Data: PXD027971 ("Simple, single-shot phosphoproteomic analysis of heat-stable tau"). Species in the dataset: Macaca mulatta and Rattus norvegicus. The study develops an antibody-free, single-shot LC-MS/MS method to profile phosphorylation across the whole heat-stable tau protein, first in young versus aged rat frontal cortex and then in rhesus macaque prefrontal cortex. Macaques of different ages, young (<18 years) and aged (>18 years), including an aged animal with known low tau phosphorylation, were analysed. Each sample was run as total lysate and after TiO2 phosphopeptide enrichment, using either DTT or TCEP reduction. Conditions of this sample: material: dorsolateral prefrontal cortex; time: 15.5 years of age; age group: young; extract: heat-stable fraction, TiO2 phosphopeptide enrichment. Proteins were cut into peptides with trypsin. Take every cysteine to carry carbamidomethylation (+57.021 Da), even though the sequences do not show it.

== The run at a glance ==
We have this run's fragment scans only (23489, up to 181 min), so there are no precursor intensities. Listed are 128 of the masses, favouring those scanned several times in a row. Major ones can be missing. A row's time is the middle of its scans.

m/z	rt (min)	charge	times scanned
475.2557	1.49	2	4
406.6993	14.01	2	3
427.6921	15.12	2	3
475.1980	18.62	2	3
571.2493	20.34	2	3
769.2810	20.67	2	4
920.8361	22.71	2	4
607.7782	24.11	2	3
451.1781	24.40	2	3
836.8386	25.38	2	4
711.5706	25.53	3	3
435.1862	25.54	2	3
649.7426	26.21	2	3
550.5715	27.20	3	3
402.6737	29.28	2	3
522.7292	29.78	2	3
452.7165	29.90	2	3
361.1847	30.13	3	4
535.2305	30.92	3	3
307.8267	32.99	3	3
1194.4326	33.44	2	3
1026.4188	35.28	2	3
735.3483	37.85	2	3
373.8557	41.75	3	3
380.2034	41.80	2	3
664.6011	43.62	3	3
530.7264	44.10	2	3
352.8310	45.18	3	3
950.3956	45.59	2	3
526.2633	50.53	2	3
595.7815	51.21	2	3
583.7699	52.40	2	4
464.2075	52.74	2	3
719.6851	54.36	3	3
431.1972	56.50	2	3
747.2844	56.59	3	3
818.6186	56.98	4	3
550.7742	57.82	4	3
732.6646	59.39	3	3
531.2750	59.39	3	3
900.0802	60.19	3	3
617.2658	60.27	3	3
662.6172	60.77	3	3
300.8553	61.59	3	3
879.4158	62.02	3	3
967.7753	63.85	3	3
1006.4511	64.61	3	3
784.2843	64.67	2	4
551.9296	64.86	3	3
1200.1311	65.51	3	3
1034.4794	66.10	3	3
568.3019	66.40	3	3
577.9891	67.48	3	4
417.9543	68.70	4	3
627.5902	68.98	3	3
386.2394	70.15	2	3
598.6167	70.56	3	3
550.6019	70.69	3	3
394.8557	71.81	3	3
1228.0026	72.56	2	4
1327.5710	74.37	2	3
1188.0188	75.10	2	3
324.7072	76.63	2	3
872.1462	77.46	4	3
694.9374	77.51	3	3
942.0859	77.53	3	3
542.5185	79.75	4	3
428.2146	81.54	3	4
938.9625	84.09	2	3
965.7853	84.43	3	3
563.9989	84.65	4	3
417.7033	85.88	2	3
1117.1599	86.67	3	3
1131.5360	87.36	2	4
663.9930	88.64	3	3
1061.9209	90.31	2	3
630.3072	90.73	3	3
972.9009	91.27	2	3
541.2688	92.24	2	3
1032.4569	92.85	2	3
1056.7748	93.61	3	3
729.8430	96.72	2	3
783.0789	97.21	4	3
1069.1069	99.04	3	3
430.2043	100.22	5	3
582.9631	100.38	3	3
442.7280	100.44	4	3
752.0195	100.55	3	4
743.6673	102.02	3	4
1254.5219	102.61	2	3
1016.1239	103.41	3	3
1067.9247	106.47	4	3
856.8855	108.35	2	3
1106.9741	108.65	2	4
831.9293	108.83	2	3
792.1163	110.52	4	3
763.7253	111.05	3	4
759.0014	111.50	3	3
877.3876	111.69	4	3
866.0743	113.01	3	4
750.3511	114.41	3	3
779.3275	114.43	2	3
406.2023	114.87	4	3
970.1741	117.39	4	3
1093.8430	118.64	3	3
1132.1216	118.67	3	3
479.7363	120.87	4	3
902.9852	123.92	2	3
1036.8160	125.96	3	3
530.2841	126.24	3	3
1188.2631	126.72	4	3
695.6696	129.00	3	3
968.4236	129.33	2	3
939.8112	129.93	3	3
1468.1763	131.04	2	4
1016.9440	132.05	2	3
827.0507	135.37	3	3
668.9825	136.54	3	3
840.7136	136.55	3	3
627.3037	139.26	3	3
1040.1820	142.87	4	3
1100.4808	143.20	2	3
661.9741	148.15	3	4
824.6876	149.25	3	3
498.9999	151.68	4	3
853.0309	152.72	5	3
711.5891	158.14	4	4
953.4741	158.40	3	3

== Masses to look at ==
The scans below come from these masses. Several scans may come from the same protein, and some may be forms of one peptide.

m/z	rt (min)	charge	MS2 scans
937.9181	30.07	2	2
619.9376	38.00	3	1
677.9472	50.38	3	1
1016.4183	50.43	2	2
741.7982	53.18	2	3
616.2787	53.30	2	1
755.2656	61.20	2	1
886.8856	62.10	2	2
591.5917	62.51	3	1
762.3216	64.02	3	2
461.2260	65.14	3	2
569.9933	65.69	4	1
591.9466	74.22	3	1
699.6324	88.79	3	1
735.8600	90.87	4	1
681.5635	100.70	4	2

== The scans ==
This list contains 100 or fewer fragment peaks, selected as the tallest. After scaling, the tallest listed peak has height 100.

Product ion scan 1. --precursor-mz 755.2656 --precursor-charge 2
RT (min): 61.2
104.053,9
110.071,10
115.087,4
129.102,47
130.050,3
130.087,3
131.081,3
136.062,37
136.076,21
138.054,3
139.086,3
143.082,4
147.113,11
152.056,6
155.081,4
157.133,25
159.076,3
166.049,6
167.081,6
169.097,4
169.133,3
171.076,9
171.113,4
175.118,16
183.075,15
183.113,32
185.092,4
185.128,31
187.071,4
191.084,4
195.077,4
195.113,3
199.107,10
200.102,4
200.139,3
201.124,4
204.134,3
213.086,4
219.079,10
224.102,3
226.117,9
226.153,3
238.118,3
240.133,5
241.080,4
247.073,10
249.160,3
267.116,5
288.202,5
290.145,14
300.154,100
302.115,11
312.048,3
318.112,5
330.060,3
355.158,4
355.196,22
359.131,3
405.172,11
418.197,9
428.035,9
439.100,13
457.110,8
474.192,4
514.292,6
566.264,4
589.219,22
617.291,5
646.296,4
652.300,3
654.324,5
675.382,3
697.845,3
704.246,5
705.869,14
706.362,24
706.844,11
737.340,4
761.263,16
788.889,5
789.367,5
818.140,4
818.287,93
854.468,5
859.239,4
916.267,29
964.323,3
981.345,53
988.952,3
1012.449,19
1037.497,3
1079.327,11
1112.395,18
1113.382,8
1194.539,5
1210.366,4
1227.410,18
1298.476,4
Candidate peptides:
* LADMYGGDDS[Phospho]DRD (confidence 0.99)
Peaks accounted for: 104.05 [imm. M], 136.08 [imm. Y], 157.13 [a2], 159.08 [internal-AD-CO], 185.13 [b2], 187.07 [internal-AD], 219.08 [internal-DM-CO], 247.07 [internal-DM], 290.15 [y2], 300.15 [b3], 318.11 [internal-ADM], 405.17 [y3], 474.19 [y4-H3PO4], 589.22 [y5-H3PO4], 704.25 [y6-H3PO4], 761.26 [y7-H3PO4], 818.29 [y8-H3PO4], 859.24 [y7], 916.27 [y8], 981.35 [y9-H3PO4], 1079.33 [y9], 1112.40 [y10-H3PO4], 1210.37 [y10], 1227.41 [y11-H3PO4]

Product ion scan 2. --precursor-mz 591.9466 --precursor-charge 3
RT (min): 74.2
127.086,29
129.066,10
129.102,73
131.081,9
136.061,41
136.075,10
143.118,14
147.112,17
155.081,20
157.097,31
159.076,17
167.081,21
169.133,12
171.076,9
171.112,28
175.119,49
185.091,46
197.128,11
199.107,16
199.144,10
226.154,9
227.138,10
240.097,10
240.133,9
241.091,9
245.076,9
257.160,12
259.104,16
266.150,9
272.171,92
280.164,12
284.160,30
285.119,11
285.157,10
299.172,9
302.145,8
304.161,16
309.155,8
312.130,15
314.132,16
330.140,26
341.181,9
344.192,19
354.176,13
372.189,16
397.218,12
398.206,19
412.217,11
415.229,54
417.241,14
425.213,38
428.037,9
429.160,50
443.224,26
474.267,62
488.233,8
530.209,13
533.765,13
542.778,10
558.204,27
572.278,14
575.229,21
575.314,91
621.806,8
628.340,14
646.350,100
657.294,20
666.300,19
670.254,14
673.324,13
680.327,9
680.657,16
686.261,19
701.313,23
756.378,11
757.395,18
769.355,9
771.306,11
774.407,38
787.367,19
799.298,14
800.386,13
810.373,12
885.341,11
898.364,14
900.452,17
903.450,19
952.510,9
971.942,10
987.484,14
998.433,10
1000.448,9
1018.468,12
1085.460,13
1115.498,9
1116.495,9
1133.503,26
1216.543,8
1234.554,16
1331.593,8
Candidate peptides:
* ASGGGIPTDDEQATGLER (confidence 0.99)
Peaks accounted for: 131.08 [a2], 159.08 [b2], 175.12 [y1], 259.10 [internal-SGGG], 285.16 [internal-GGGI], 302.15 [a5], 304.16 [y2], 312.13 [b5-H2O], 314.13 [internal-PTD], 330.14 [b5], 415.23 [a6], 417.24 [y3], 425.21 [b6-H2O], 429.16 [internal-PTDD], 443.22 [b6], 474.27 [y4], 558.20 [internal-PTDDE], 575.31 [y5], 628.34 [y6-H2O], 646.35 [y6], 657.29 [y12-H2O(2+)], 666.30 [y12(2+)], 686.26 [internal-PTDDEQ], 774.41 [y7], 903.45 [y8], 1018.47 [y9], 1115.50 [y10-H2O], 1116.50 [y10-H2O+i], 1133.50 [y10], 1216.54 [y11-H2O], 1234.55 [y11], 1331.59 [y12]

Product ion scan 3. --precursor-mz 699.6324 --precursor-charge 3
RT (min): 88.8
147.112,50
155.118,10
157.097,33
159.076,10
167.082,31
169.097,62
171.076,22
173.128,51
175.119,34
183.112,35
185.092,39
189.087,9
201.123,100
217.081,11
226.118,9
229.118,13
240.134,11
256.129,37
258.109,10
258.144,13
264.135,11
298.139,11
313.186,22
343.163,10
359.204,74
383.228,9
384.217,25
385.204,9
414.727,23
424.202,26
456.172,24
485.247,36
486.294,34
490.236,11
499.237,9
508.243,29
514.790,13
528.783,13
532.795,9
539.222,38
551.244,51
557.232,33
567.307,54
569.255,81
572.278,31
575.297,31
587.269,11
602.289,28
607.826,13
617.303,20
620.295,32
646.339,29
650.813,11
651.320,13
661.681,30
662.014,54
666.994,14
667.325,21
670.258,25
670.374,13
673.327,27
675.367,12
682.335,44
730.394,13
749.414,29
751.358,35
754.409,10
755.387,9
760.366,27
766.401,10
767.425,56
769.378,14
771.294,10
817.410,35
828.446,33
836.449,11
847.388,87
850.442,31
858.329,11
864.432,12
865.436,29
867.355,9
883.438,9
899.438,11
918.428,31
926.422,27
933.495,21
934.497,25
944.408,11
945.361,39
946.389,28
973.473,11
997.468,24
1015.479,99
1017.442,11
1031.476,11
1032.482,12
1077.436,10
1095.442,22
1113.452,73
Candidate peptides:
* TSSES[Phospho]IISVPASSTSGS[Phospho]PSR (confidence 0.50)
* TSS[Phospho]ESIISVPASSTSGS[Phospho]PSR (confidence 0.25)
* TS[Phospho]SESIISVPASSTSGS[Phospho]PSR (confidence 0.10)
* TSSESIIS[Phospho]VPASSTSGS[Phospho]PSR (confidence 0.10)
Peaks accounted for, assuming the first: 171.08 [b2-H2O], 175.12 [y1], 189.09 [b2], 256.13 [internal-PAS], 258.11 [b3-H2O], 343.16 [internal-PASS], 359.20 [y3], 424.20 [y9-H3PO4(2+)], 485.25 [y5-H3PO4], 508.24 [y11-H3PO4(2+)], 557.23 [y11(2+)], 572.28 [y6-H3PO4], 587.27 [b6-H3PO4], 670.26 [y6], 673.33 [y7-H3PO4], 760.37 [y8-H3PO4], 771.29 [y7], 847.39 [y9-H3PO4], 858.33 [y8], 867.36 [b8-H2O], 918.43 [y10-H3PO4], 945.36 [y9], 946.39 [y18-NH3(2+)], 1015.48 [y11-H3PO4], 1095.44 [y11-H2O], 1113.45 [y11]

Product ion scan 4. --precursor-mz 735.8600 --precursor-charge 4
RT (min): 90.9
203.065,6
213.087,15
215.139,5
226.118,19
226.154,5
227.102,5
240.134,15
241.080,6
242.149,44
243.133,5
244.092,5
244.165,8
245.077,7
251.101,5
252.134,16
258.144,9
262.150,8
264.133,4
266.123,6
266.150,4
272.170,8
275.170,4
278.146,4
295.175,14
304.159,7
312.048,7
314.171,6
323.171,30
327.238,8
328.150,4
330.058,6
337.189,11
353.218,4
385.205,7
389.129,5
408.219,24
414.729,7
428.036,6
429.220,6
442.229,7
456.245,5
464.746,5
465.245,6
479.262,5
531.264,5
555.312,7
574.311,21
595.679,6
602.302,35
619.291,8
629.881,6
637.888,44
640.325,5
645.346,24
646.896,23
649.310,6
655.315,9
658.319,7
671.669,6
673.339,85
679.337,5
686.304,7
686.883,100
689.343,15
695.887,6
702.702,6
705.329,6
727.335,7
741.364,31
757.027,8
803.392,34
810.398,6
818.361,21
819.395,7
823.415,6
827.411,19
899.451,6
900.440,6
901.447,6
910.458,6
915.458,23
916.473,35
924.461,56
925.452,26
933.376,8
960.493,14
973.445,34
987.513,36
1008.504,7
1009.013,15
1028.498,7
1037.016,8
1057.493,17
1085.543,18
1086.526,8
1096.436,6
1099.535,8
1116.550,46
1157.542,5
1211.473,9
Candidate peptides:
* GHAPPAAAPGPAPLSS[Phospho]PAREQPQLEEER (confidence 0.65)
* GHAPPAAAPGPAPLS[Phospho]SPAREQPQLEEER (confidence 0.20)
Peaks accounted for, assuming the first: 226.12 [internal-APG], 240.13 [internal-PAA], 252.13 [internal-PGP], 266.12 [b3], 266.15 [internal-APP], 304.16 [y2], 323.17 [internal-APGP], 408.22 [internal-PPAAA], 465.25 [internal-PAAAPG], 531.26 [b6], 602.30 [b7], 645.35 [a8], 649.31 [y16(3+)], 673.34 [b8], 705.33 [y18(3+)], 741.36 [y12(2+)], 803.39 [y6], 819.40 [y14-H3PO4(2+)], 827.41 [b10], 900.44 [y7], 901.45 [y7+i], 924.46 [b11], 973.45 [y16(2+)], 1008.50 [y18-H3PO4(2+)], 1009.01 [y18-H3PO4(2+)+i], 1028.50 [y8], 1037.02 [y19-H3PO4(2+)], 1057.49 [y18(2+)], 1085.54 [y20-H3PO4(2+)], 1157.54 [y9]

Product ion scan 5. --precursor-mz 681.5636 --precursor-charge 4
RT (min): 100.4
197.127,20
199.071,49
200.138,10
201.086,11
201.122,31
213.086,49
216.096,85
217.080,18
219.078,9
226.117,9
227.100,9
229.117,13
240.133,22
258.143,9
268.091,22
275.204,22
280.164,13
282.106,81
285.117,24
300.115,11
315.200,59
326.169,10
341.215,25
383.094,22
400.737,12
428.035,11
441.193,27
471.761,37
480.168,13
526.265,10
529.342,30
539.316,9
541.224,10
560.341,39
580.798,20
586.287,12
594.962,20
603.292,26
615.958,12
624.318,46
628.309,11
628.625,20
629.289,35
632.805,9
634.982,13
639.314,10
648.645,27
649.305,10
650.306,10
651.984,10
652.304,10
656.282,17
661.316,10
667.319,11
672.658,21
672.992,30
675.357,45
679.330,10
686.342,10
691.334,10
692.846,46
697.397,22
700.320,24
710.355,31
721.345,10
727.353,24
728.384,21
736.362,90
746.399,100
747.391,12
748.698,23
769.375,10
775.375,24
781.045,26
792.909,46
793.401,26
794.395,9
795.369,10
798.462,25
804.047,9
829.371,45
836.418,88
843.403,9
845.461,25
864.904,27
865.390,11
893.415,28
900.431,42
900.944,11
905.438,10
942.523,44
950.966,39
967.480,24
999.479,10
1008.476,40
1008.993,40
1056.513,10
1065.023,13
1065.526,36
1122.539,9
Candidate peptides:
* TNS[Phospho]PDLDTQSLSHSSGTDRDLLQR (confidence 0.99)
Peaks accounted for: 199.07 [b2-NH3], 216.10 [b2], 285.12 [b3-H3PO4], 326.17 [internal-PDL], 383.09 [b3], 400.74 [y6(2+)], 441.19 [internal-PDLD], 529.34 [y4], 580.80 [y10(2+)], 624.32 [y11(2+)], 672.66 [y18(3+)], 672.99 [y18(3+)+i], 692.85 [y12(2+)], 710.36 [y19(3+)], 727.35 [y13-H2O(2+)], 736.36 [y13(2+)], 748.70 [y20(3+)], 781.05 [y21(3+)], 792.91 [y14(2+)], 836.42 [y15(2+)], 950.97 [y17(2+)], 999.48 [y18-H2O(2+)], 1008.48 [y18(2+)], 1056.51 [y19-NH3(2+)], 1065.02 [y19(2+)], 1122.54 [y20(2+)]

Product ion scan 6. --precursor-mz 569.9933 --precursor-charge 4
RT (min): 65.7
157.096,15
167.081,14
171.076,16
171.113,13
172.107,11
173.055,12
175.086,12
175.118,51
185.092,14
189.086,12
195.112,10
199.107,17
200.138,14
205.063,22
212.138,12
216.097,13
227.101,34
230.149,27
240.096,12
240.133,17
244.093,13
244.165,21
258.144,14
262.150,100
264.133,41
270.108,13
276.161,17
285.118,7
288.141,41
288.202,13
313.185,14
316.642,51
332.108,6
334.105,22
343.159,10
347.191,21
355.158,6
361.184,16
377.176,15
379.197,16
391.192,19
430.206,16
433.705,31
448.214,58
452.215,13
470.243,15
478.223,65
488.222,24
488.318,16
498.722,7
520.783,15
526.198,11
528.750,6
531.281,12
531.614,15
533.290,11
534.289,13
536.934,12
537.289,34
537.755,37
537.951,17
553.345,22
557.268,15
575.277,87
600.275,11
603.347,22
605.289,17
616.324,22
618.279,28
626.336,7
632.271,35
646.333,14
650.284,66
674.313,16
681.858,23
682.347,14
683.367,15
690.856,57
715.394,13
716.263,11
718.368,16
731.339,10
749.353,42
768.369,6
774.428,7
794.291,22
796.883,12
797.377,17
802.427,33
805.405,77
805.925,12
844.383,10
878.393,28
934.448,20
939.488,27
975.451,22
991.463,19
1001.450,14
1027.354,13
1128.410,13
Candidate peptides:
* DGESHEENETKSEDLPSSER with an M+2 precursor (confidence 0.90)
Peaks accounted for: 173.06 [b2], 175.12 [y1], 288.14 [y5(2+)], 391.19 [y3], 478.22 [y4], 557.27 [y5-H2O], 575.28 [y5], 1001.45 [y9-H2O], 1027.35 [b9], 1128.41 [b10]

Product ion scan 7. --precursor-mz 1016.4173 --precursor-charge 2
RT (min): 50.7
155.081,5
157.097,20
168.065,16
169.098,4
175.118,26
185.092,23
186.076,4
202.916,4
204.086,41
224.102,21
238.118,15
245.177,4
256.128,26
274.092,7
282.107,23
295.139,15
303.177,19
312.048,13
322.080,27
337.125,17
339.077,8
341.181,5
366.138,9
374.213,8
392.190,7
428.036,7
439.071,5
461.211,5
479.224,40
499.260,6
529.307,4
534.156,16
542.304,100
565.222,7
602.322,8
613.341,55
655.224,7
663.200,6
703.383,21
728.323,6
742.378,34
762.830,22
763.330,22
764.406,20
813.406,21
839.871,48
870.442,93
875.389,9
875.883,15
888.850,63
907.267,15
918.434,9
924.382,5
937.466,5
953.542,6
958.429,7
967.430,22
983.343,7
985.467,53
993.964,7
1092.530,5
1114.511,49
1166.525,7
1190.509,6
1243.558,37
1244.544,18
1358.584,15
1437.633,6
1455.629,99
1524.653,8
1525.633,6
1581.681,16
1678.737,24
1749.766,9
Candidate peptides:
* SPAPGS[Phospho]PDEEDGAEAPAAGAR (confidence 0.99)
Peaks accounted for: 155.08 [internal-PG], 157.10 [a2], 169.10 [internal-PA], 175.12 [y1], 185.09 [b2], 238.12 [b3-H2O], 256.13 [b3], 303.18 [y3], 322.08 [internal-PGS[Phospho]], 374.21 [y4], 392.19 [b5-H2O], 479.22 [b6-H3PO4], 534.16 [internal-PGS[Phospho]PD], 542.30 [y6], 613.34 [y7], 663.20 [internal-PGS[Phospho]PDE], 728.32 [y15(2+)], 742.38 [y8], 762.83 [y16-H3PO4(2+)], 763.33 [y16-H3PO4(2+)+i], 839.87 [y18-H3PO4(2+)], 870.44 [y10], 875.39 [y19-H3PO4(2+)], 875.88 [y19-H3PO4(2+)+i], 888.85 [y18(2+)], 924.38 [y19(2+)], 967.43 [p-H3PO4(2+)], 985.47 [y11], 1114.51 [y12], 1243.56 [y13], 1358.58 [y14], 1437.63 [y15-H2O], 1455.63 [y15], 1524.65 [y16-H3PO4], 1581.68 [y17-H3PO4], 1678.74 [y18-H3PO4], 1749.77 [y19-H3PO4]

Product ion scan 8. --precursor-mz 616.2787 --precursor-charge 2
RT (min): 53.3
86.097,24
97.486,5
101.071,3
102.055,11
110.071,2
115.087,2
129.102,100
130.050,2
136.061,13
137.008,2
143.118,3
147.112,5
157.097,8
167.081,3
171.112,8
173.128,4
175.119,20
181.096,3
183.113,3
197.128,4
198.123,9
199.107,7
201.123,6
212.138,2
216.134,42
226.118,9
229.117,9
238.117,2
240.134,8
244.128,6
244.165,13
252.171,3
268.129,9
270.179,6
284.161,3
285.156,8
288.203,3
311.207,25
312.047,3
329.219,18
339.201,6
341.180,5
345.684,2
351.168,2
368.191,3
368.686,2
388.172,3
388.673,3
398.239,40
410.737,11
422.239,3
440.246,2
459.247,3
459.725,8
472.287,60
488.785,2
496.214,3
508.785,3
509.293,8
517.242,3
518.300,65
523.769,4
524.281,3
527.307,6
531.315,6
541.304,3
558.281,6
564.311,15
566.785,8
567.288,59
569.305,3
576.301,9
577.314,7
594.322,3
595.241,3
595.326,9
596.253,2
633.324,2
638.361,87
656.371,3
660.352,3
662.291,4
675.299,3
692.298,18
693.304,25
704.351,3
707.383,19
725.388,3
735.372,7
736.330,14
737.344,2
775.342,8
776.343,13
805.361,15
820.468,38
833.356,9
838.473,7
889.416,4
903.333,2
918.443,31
Candidate peptides:
* SKLS[Phospho]PS[Phospho]PSLR (confidence 0.99)
Peaks accounted for: 86.10 [imm. L/I], 173.13 [internal-SL-CO], 175.12 [y1], 183.11 [internal-SL-H2O], 198.12 [b2-H2O], 199.11 [b2-NH3], 201.12 [internal-SL], 216.13 [b2], 288.20 [y2], 311.21 [b3-H2O], 329.22 [b3], 398.24 [b4-H3PO4], 459.73 [y8-H3PO4(2+)], 472.29 [y4], 496.21 [b4], 523.77 [y9-H3PO4(2+)], 541.30 [y5-H3PO4], 567.29 [p-H3PO4(2+)], 638.36 [y6-H3PO4], 662.29 [b6-H3PO4], 736.33 [y6], 805.36 [y7-H3PO4], 903.33 [y7], 918.44 [y8-H3PO4]

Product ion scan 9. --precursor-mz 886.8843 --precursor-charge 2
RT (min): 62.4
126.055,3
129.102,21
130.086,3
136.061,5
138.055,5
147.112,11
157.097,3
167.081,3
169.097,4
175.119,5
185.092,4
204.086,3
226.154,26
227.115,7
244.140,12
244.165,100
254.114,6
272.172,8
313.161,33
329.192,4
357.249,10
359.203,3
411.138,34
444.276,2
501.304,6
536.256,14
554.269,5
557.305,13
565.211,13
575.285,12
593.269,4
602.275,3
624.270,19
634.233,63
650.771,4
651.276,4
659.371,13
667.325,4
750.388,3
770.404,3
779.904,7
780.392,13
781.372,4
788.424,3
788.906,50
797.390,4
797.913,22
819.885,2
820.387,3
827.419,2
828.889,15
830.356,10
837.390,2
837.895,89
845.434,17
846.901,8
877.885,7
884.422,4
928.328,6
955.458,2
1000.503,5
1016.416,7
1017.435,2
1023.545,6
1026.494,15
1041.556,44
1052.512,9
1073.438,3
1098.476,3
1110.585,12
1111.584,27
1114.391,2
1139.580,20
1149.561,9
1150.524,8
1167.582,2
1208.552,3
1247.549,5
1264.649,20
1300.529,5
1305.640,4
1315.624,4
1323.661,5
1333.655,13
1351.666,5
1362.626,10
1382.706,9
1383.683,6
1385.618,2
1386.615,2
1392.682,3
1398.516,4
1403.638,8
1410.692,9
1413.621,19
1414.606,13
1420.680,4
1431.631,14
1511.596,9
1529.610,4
Candidate peptides:
* SRS[Phospho]PGS[Phospho]PVGEGTGSLPK (confidence 0.65)
* S[Phospho]RSPGS[Phospho]PVGEGTGSLPK (confidence 0.35)
Peaks accounted for, assuming the first: 129.10 [y1-H2O], 130.09 [y1-NH3], 147.11 [y1], 157.10 [internal-VG], 226.15 [y2-H2O], 227.12 [b2-NH3], 244.14 [b2], 244.17 [y2], 313.16 [b3-H3PO4], 357.25 [y3], 411.14 [b3], 444.28 [y4], 501.30 [y5], 565.21 [b5], 634.23 [b6-H3PO4], 659.37 [y7], 770.40 [y8-H2O], 827.42 [y9-H2O], 830.36 [b8-H3PO4], 837.90 [p-H3PO4(2+)], 845.43 [y9], 877.89 [p-H2O(2+)], 928.33 [b8], 1016.42 [b10-H3PO4], 1023.55 [y11-H2O], 1041.56 [y11], 1073.44 [b11-H3PO4], 1110.59 [y12-H3PO4], 1114.39 [b10], 1208.55 [y12], 1264.65 [y14-H3PO4], 1362.63 [y14], 1398.52 [b14-H2O], 1431.63 [b15-H3PO4], 1511.60 [b15-H2O], 1529.61 [b15]

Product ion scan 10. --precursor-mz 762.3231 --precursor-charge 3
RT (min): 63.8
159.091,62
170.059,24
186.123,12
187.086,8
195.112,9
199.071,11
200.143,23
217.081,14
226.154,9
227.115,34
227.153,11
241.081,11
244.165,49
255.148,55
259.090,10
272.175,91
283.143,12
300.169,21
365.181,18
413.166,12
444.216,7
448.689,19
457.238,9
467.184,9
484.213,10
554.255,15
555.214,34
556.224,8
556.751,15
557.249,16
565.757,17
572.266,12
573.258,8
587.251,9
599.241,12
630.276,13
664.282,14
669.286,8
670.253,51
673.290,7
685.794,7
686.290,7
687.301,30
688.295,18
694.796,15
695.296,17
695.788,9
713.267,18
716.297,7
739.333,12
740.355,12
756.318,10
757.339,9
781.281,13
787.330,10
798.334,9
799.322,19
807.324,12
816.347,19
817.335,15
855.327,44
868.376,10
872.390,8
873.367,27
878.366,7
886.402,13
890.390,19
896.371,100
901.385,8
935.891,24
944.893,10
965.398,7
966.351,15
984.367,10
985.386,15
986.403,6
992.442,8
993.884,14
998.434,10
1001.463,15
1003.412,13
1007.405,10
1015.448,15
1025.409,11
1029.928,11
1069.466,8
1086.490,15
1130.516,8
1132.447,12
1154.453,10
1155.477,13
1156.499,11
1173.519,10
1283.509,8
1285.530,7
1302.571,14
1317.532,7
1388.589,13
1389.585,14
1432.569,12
Candidate peptides:
* WLNSGRGDEASEEGQNGSS[Phospho]PK (confidence 0.85)
* WLNSGRGDEASEEGQNGS[Phospho]SPK (confidence 0.05)
Peaks accounted for, assuming the first: 159.09 [imm. W], 226.15 [y2-H2O], 244.17 [y2], 272.18 [a2], 300.17 [b2], 457.24 [y5-H3PO4], 484.21 [b4-NH3], 555.21 [y5], 716.30 [b13(2+)], 756.32 [p-H2O(3+)], 855.33 [y16-H2O(2+)], 886.40 [b8], 966.35 [y9-NH3], 984.37 [y19-H2O(2+)], 998.43 [b9-NH3], 1015.45 [b9], 1069.47 [b10-NH3], 1086.49 [b10], 1156.50 [b11-NH3], 1173.52 [b11], 1285.53 [b12-NH3], 1302.57 [b12]

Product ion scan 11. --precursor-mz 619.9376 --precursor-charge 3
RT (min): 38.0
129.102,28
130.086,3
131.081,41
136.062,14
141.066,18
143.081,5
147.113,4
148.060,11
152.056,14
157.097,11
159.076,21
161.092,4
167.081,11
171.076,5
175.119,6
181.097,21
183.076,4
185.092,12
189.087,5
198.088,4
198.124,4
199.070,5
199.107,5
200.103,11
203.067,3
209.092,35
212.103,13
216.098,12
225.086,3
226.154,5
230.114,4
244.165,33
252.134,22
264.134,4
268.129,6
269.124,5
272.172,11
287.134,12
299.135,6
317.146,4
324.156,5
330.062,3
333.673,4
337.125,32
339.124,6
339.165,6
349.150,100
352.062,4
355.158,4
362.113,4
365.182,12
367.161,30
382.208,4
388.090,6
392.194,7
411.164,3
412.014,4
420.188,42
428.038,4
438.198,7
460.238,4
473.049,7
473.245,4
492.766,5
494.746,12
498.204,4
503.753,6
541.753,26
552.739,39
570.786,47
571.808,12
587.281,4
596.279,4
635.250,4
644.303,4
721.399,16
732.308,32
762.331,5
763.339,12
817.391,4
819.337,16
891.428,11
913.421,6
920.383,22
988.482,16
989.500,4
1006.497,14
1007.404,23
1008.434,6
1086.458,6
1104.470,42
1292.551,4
Candidate peptides:
* [Gln->pyro-Glu]-QPASAQSTPSTSPHSS[Phospho]PK (confidence 0.95)
Peaks accounted for: 129.10 [y1-H2O], 130.09 [y1-NH3], 131.08 [internal-AS-CO], 141.07 [internal-AS-H2O], 147.11 [y1], 157.10 [y3-H3PO4(2+)], 159.08 [internal-AS], 161.09 [internal-ST-CO], 167.08 [internal-PS-H2O], 171.08 [internal-ST-H2O], 181.10 [a2], 185.09 [internal-PS], 189.09 [internal-ST], 198.09 [internal-QS-H2O], 199.11 [internal-TP], 200.10 [internal-AQ], 209.09 [b2], 212.10 [internal-ASA-H2O], 216.10 [internal-QS], 226.15 [y2-H2O], 230.11 [internal-ASA], 244.17 [y2], 252.13 [a3], 269.12 [internal-SAQ-H2O], 287.13 [internal-SAQ], 299.14 [internal-QST-H2O], 317.15 [internal-QST], 339.17 [a4], 349.15 [b4-H2O], 367.16 [b4], 411.16 [y3], 420.19 [b5-H2O], 438.20 [b5], 503.75 [y10-H3PO4(2+)], 552.74 [y10(2+)], 587.28 [p-H3PO4(3+)], 635.25 [y5], 732.31 [y6], 819.34 [y7], 920.38 [y8], 1006.50 [y10-H3PO4], 1086.46 [y10-H2O], 1104.47 [y10], 1292.55 [y12]

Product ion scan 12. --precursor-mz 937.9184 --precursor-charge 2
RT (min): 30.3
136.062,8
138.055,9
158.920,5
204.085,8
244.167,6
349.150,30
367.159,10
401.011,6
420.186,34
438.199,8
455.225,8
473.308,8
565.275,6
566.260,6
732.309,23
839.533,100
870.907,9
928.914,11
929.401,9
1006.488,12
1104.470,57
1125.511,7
Candidate peptides:
* QPASAQSTPSTSPHSS[Phospho]PK (confidence 0.40)
* QPASAQSTPSTSPHS[Phospho]SPK (confidence 0.15)
Peaks accounted for, assuming the first: 244.17 [y2], 367.16 [b4-NH3], 438.20 [b5-NH3], 455.23 [b5], 565.28 [b6-H2O], 566.26 [b6-NH3], 732.31 [y6], 928.91 [p-H2O(2+)], 929.40 [p-NH3(2+)], 1006.49 [y10-H3PO4], 1104.47 [y10], 1125.51 [b12-H2O]

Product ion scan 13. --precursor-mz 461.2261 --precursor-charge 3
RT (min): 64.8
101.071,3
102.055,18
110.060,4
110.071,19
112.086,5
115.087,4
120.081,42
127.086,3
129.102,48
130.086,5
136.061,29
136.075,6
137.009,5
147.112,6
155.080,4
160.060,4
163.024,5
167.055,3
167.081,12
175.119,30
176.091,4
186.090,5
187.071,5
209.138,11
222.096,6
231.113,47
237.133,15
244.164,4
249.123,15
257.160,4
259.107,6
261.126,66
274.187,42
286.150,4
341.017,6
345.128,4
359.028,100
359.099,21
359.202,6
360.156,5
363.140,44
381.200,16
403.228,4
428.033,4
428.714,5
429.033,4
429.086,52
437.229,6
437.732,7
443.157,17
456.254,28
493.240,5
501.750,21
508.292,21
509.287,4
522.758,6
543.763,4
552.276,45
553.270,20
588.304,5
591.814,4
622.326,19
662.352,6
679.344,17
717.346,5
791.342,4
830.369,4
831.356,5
Candidate peptides:
* HVTLGPGPS[Phospho]PPSR (confidence 0.85)
Peaks accounted for: 110.07 [imm. H], 112.09 [imm. R-NH3], 175.12 [y1], 209.14 [a2], 237.13 [b2], 359.20 [y3], 456.25 [y4], 508.29 [b5], 622.33 [y6-H3PO4], 662.35 [b7], 679.34 [y7-H3PO4]

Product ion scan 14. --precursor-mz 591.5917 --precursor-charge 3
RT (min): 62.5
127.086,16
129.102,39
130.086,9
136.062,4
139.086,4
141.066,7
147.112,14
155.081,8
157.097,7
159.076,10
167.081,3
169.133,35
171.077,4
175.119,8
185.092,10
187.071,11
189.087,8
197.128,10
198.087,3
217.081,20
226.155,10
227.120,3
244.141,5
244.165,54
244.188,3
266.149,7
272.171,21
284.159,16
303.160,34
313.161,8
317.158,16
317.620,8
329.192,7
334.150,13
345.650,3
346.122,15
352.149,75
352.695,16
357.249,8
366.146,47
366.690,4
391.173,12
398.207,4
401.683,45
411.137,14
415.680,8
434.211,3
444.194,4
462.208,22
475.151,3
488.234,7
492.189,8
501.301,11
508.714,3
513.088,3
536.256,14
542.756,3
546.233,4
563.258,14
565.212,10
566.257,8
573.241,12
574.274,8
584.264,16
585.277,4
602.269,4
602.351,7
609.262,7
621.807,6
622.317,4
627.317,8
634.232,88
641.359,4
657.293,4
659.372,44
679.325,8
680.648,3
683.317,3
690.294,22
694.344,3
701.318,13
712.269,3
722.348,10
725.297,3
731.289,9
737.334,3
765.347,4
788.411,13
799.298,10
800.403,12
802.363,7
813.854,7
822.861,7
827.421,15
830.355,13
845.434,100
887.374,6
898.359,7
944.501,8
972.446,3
Candidate peptides:
* SRS[Phospho]PGS[Phospho]PVGEGTGSLPK (confidence 0.90)
* S[Phospho]RSPGS[Phospho]PVGEGTGSLPK (confidence 0.05)
Peaks accounted for, assuming the first: 129.10 [y1-H2O], 130.09 [y1-NH3], 147.11 [y1], 226.16 [y2-H2O], 244.14 [b2], 244.17 [y2], 313.16 [b3-H3PO4], 317.62 [b6-H3PO4(2+)], 357.25 [y3], 366.15 [b7-H3PO4(2+)], 411.14 [b3], 415.68 [b8-H3PO4(2+)], 444.19 [b9-H3PO4(2+)], 501.30 [y5], 508.71 [b10-H3PO4(2+)], 565.21 [b5], 602.35 [y6], 634.23 [b6-H3PO4], 641.36 [y7-H2O], 659.37 [y7], 731.29 [b7-H3PO4], 788.41 [y8], 827.42 [y9-H2O], 830.36 [b8-H3PO4], 845.43 [y9], 887.37 [b9-H3PO4], 944.50 [y10]

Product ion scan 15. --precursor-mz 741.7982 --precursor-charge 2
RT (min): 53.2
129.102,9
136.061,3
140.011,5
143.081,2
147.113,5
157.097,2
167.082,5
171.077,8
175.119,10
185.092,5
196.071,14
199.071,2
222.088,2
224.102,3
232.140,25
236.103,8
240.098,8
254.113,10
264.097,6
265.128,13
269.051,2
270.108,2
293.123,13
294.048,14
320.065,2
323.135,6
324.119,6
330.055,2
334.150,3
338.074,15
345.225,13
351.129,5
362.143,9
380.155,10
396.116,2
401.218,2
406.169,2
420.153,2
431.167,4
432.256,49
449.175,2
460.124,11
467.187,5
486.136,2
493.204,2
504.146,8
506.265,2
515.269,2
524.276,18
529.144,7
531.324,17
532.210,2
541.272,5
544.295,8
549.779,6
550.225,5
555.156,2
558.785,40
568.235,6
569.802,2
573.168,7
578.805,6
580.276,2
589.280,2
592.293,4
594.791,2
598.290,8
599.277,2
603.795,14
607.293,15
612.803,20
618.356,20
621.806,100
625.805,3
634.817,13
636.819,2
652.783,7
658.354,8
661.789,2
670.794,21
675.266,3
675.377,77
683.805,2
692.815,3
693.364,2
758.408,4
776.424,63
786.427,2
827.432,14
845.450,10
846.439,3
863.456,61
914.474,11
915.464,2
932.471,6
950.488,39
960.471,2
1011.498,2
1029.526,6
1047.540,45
Candidate peptides:
* TS[Phospho]S[Phospho]PSSTGSVSLGR (confidence 0.80)
* T[Phospho]SS[Phospho]PSSTGSVSLGR (confidence 0.15)
Peaks accounted for, assuming the first: 157.10 [internal-PS-CO], 167.08 [internal-PS-H2O], 171.08 [b2-H3PO4], 175.12 [y1], 185.09 [internal-PS], 232.14 [y2], 269.05 [b2], 338.07 [b3-H3PO4], 345.23 [y3], 432.26 [y4], 515.27 [y11-H2O(2+)], 524.28 [y11(2+)], 531.32 [y5], 558.79 [y12-H3PO4(2+)], 618.36 [y6], 658.35 [y7-NH3], 675.38 [y7], 692.82 [p-H3PO4(2+)], 758.41 [y8-H2O], 776.42 [y8], 845.45 [y9-H2O], 863.46 [y9], 932.47 [y10-H2O], 950.49 [y10], 1029.53 [y11-H2O], 1047.54 [y11]

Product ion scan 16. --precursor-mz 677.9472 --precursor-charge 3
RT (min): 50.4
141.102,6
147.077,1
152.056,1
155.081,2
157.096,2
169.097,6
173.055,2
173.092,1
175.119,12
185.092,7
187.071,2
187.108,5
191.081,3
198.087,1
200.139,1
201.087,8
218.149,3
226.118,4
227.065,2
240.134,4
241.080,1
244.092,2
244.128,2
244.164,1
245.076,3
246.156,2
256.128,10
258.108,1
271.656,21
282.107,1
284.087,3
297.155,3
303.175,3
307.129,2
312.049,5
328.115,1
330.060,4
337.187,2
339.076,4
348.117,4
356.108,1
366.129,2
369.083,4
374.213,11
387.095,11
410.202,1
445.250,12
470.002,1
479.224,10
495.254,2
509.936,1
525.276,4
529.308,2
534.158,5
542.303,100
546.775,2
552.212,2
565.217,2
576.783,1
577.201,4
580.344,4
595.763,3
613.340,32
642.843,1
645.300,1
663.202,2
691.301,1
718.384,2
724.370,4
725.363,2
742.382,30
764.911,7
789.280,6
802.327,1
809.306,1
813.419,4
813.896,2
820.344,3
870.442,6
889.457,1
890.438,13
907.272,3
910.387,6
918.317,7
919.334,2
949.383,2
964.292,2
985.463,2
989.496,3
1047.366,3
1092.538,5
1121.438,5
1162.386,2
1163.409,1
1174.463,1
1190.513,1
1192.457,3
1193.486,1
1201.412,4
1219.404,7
Same neutral mass as scan 7, at another charge and at about the same time. Shared peaks include that scan's y1, y3, y4, y6, y7, y8, y10 and y11.
Candidate peptides:
* SPAPGS[Phospho]PDEEDGAEAPAAGAR (confidence 0.99)
Peaks accounted for: 141.10 [internal-PA-CO], 155.08 [internal-PG], 157.10 [a2], 169.10 [internal-PA], 173.06 [internal-DG], 173.09 [internal-AE-CO], 175.12 [y1], 185.09 [b2], 201.09 [internal-AE], 226.12 [internal-APG], 227.07 [internal-DE-H2O], 240.13 [internal-APA], 244.09 [internal-DGA], 245.08 [internal-DE], 246.16 [y2], 256.13 [b3], 258.11 [internal-GAE], 271.66 [y6(2+)], 297.16 [internal-PAAG], 303.18 [y3], 374.21 [y4], 410.20 [b5], 445.25 [y5], 479.22 [b6-H3PO4], 525.28 [y6-NH3], 534.16 [internal-PGS[Phospho]PD], 542.30 [y6], 577.20 [b6], 613.34 [y7], 663.20 [internal-PGS[Phospho]PDE], 691.30 [b8-H3PO4], 724.37 [y8-H2O], 725.36 [y8-NH3], 742.38 [y8], 789.28 [b8], 813.42 [y9], 820.34 [b9-H3PO4], 870.44 [y10], 918.32 [b9], 949.38 [b10-H3PO4], 985.46 [y11], 1047.37 [b10], 1121.44 [b12-H3PO4], 1162.39 [b11], 1201.41 [b12-H2O], 1219.40 [b12]

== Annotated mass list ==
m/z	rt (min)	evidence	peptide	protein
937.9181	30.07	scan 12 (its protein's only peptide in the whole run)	QPASAQSTPSTSPHSS[Phospho]PK (only a guess)	Putative monooxygenase p33MONOX (A0A1D5QAK4), if the peptide is right (rests on one peptide)
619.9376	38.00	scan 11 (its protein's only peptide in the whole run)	[Gln->pyro-Glu]-QPASAQSTPSTSPHSS[Phospho]PK	Putative monooxygenase p33MONOX (A0A1D5QAK4) (rests on one peptide)
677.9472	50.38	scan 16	SPAPGS[Phospho]PDEEDGAEAPAAGAR	SYNM
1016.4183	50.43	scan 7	SPAPGS[Phospho]PDEEDGAEAPAAGAR	SYNM
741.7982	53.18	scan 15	TS[Phospho]S[Phospho]PSSTGSVSLGR (site uncertain)	ABLIM2
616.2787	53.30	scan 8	SKLS[Phospho]PS[Phospho]PSLR	ZC3H13
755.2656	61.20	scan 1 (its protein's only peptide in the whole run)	LADMYGGDDS[Phospho]DRD	CDH9 (rests on one peptide)
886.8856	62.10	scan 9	SRS[Phospho]PGS[Phospho]PVGEGTGSLPK (site uncertain)	ADD1
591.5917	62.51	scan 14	SRS[Phospho]PGS[Phospho]PVGEGTGSLPK (site uncertain)	ADD1
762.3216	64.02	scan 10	WLNSGRGDEASEEGQNGSS[Phospho]PK (site uncertain)	ADD1
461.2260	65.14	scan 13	HVTLGPGPS[Phospho]PPSR	SYNM
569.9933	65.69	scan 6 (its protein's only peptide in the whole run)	DGESHEENETKSEDLPSSER with an M+2 precursor	CAVIN2 (rests on one peptide)
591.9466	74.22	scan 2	ASGGGIPTDDEQATGLER	Cytochrome c oxidase subunit 5B, mitochondrial (A0A5F8A157)
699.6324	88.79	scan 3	TSSES[Phospho]IISVPASSTSGS[Phospho]PSR (site uncertain)	ABLIM2
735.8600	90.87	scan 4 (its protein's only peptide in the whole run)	GHAPPAAAPGPAPLSS[Phospho]PAREQPQLEEER (site uncertain)	TMEM163 (rests on one peptide)
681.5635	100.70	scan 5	TNS[Phospho]PDLDTQSLSHSSGTDRDLLQR	ABLIM2

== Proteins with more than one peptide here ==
- Scans 3, 5 and 15: 3 peptides of Actin-binding LIM protein 2 (ABLIM2, H9G0T0). These scans cover residues 278-297, 373-386 and 519-542 of its 617 residues.
- Scans 7, 13 and 16: 2 peptides of Synemin (SYNM, F7C3M5). These scans cover residues 1044-1064 and 1173-1185 of its 1565 residues.
- Scans 9, 10 and 14: 2 peptides of Alpha-adducin (ADD1, G7MFT4). These scans cover residues 353-369 and 447-467 of its 768 residues.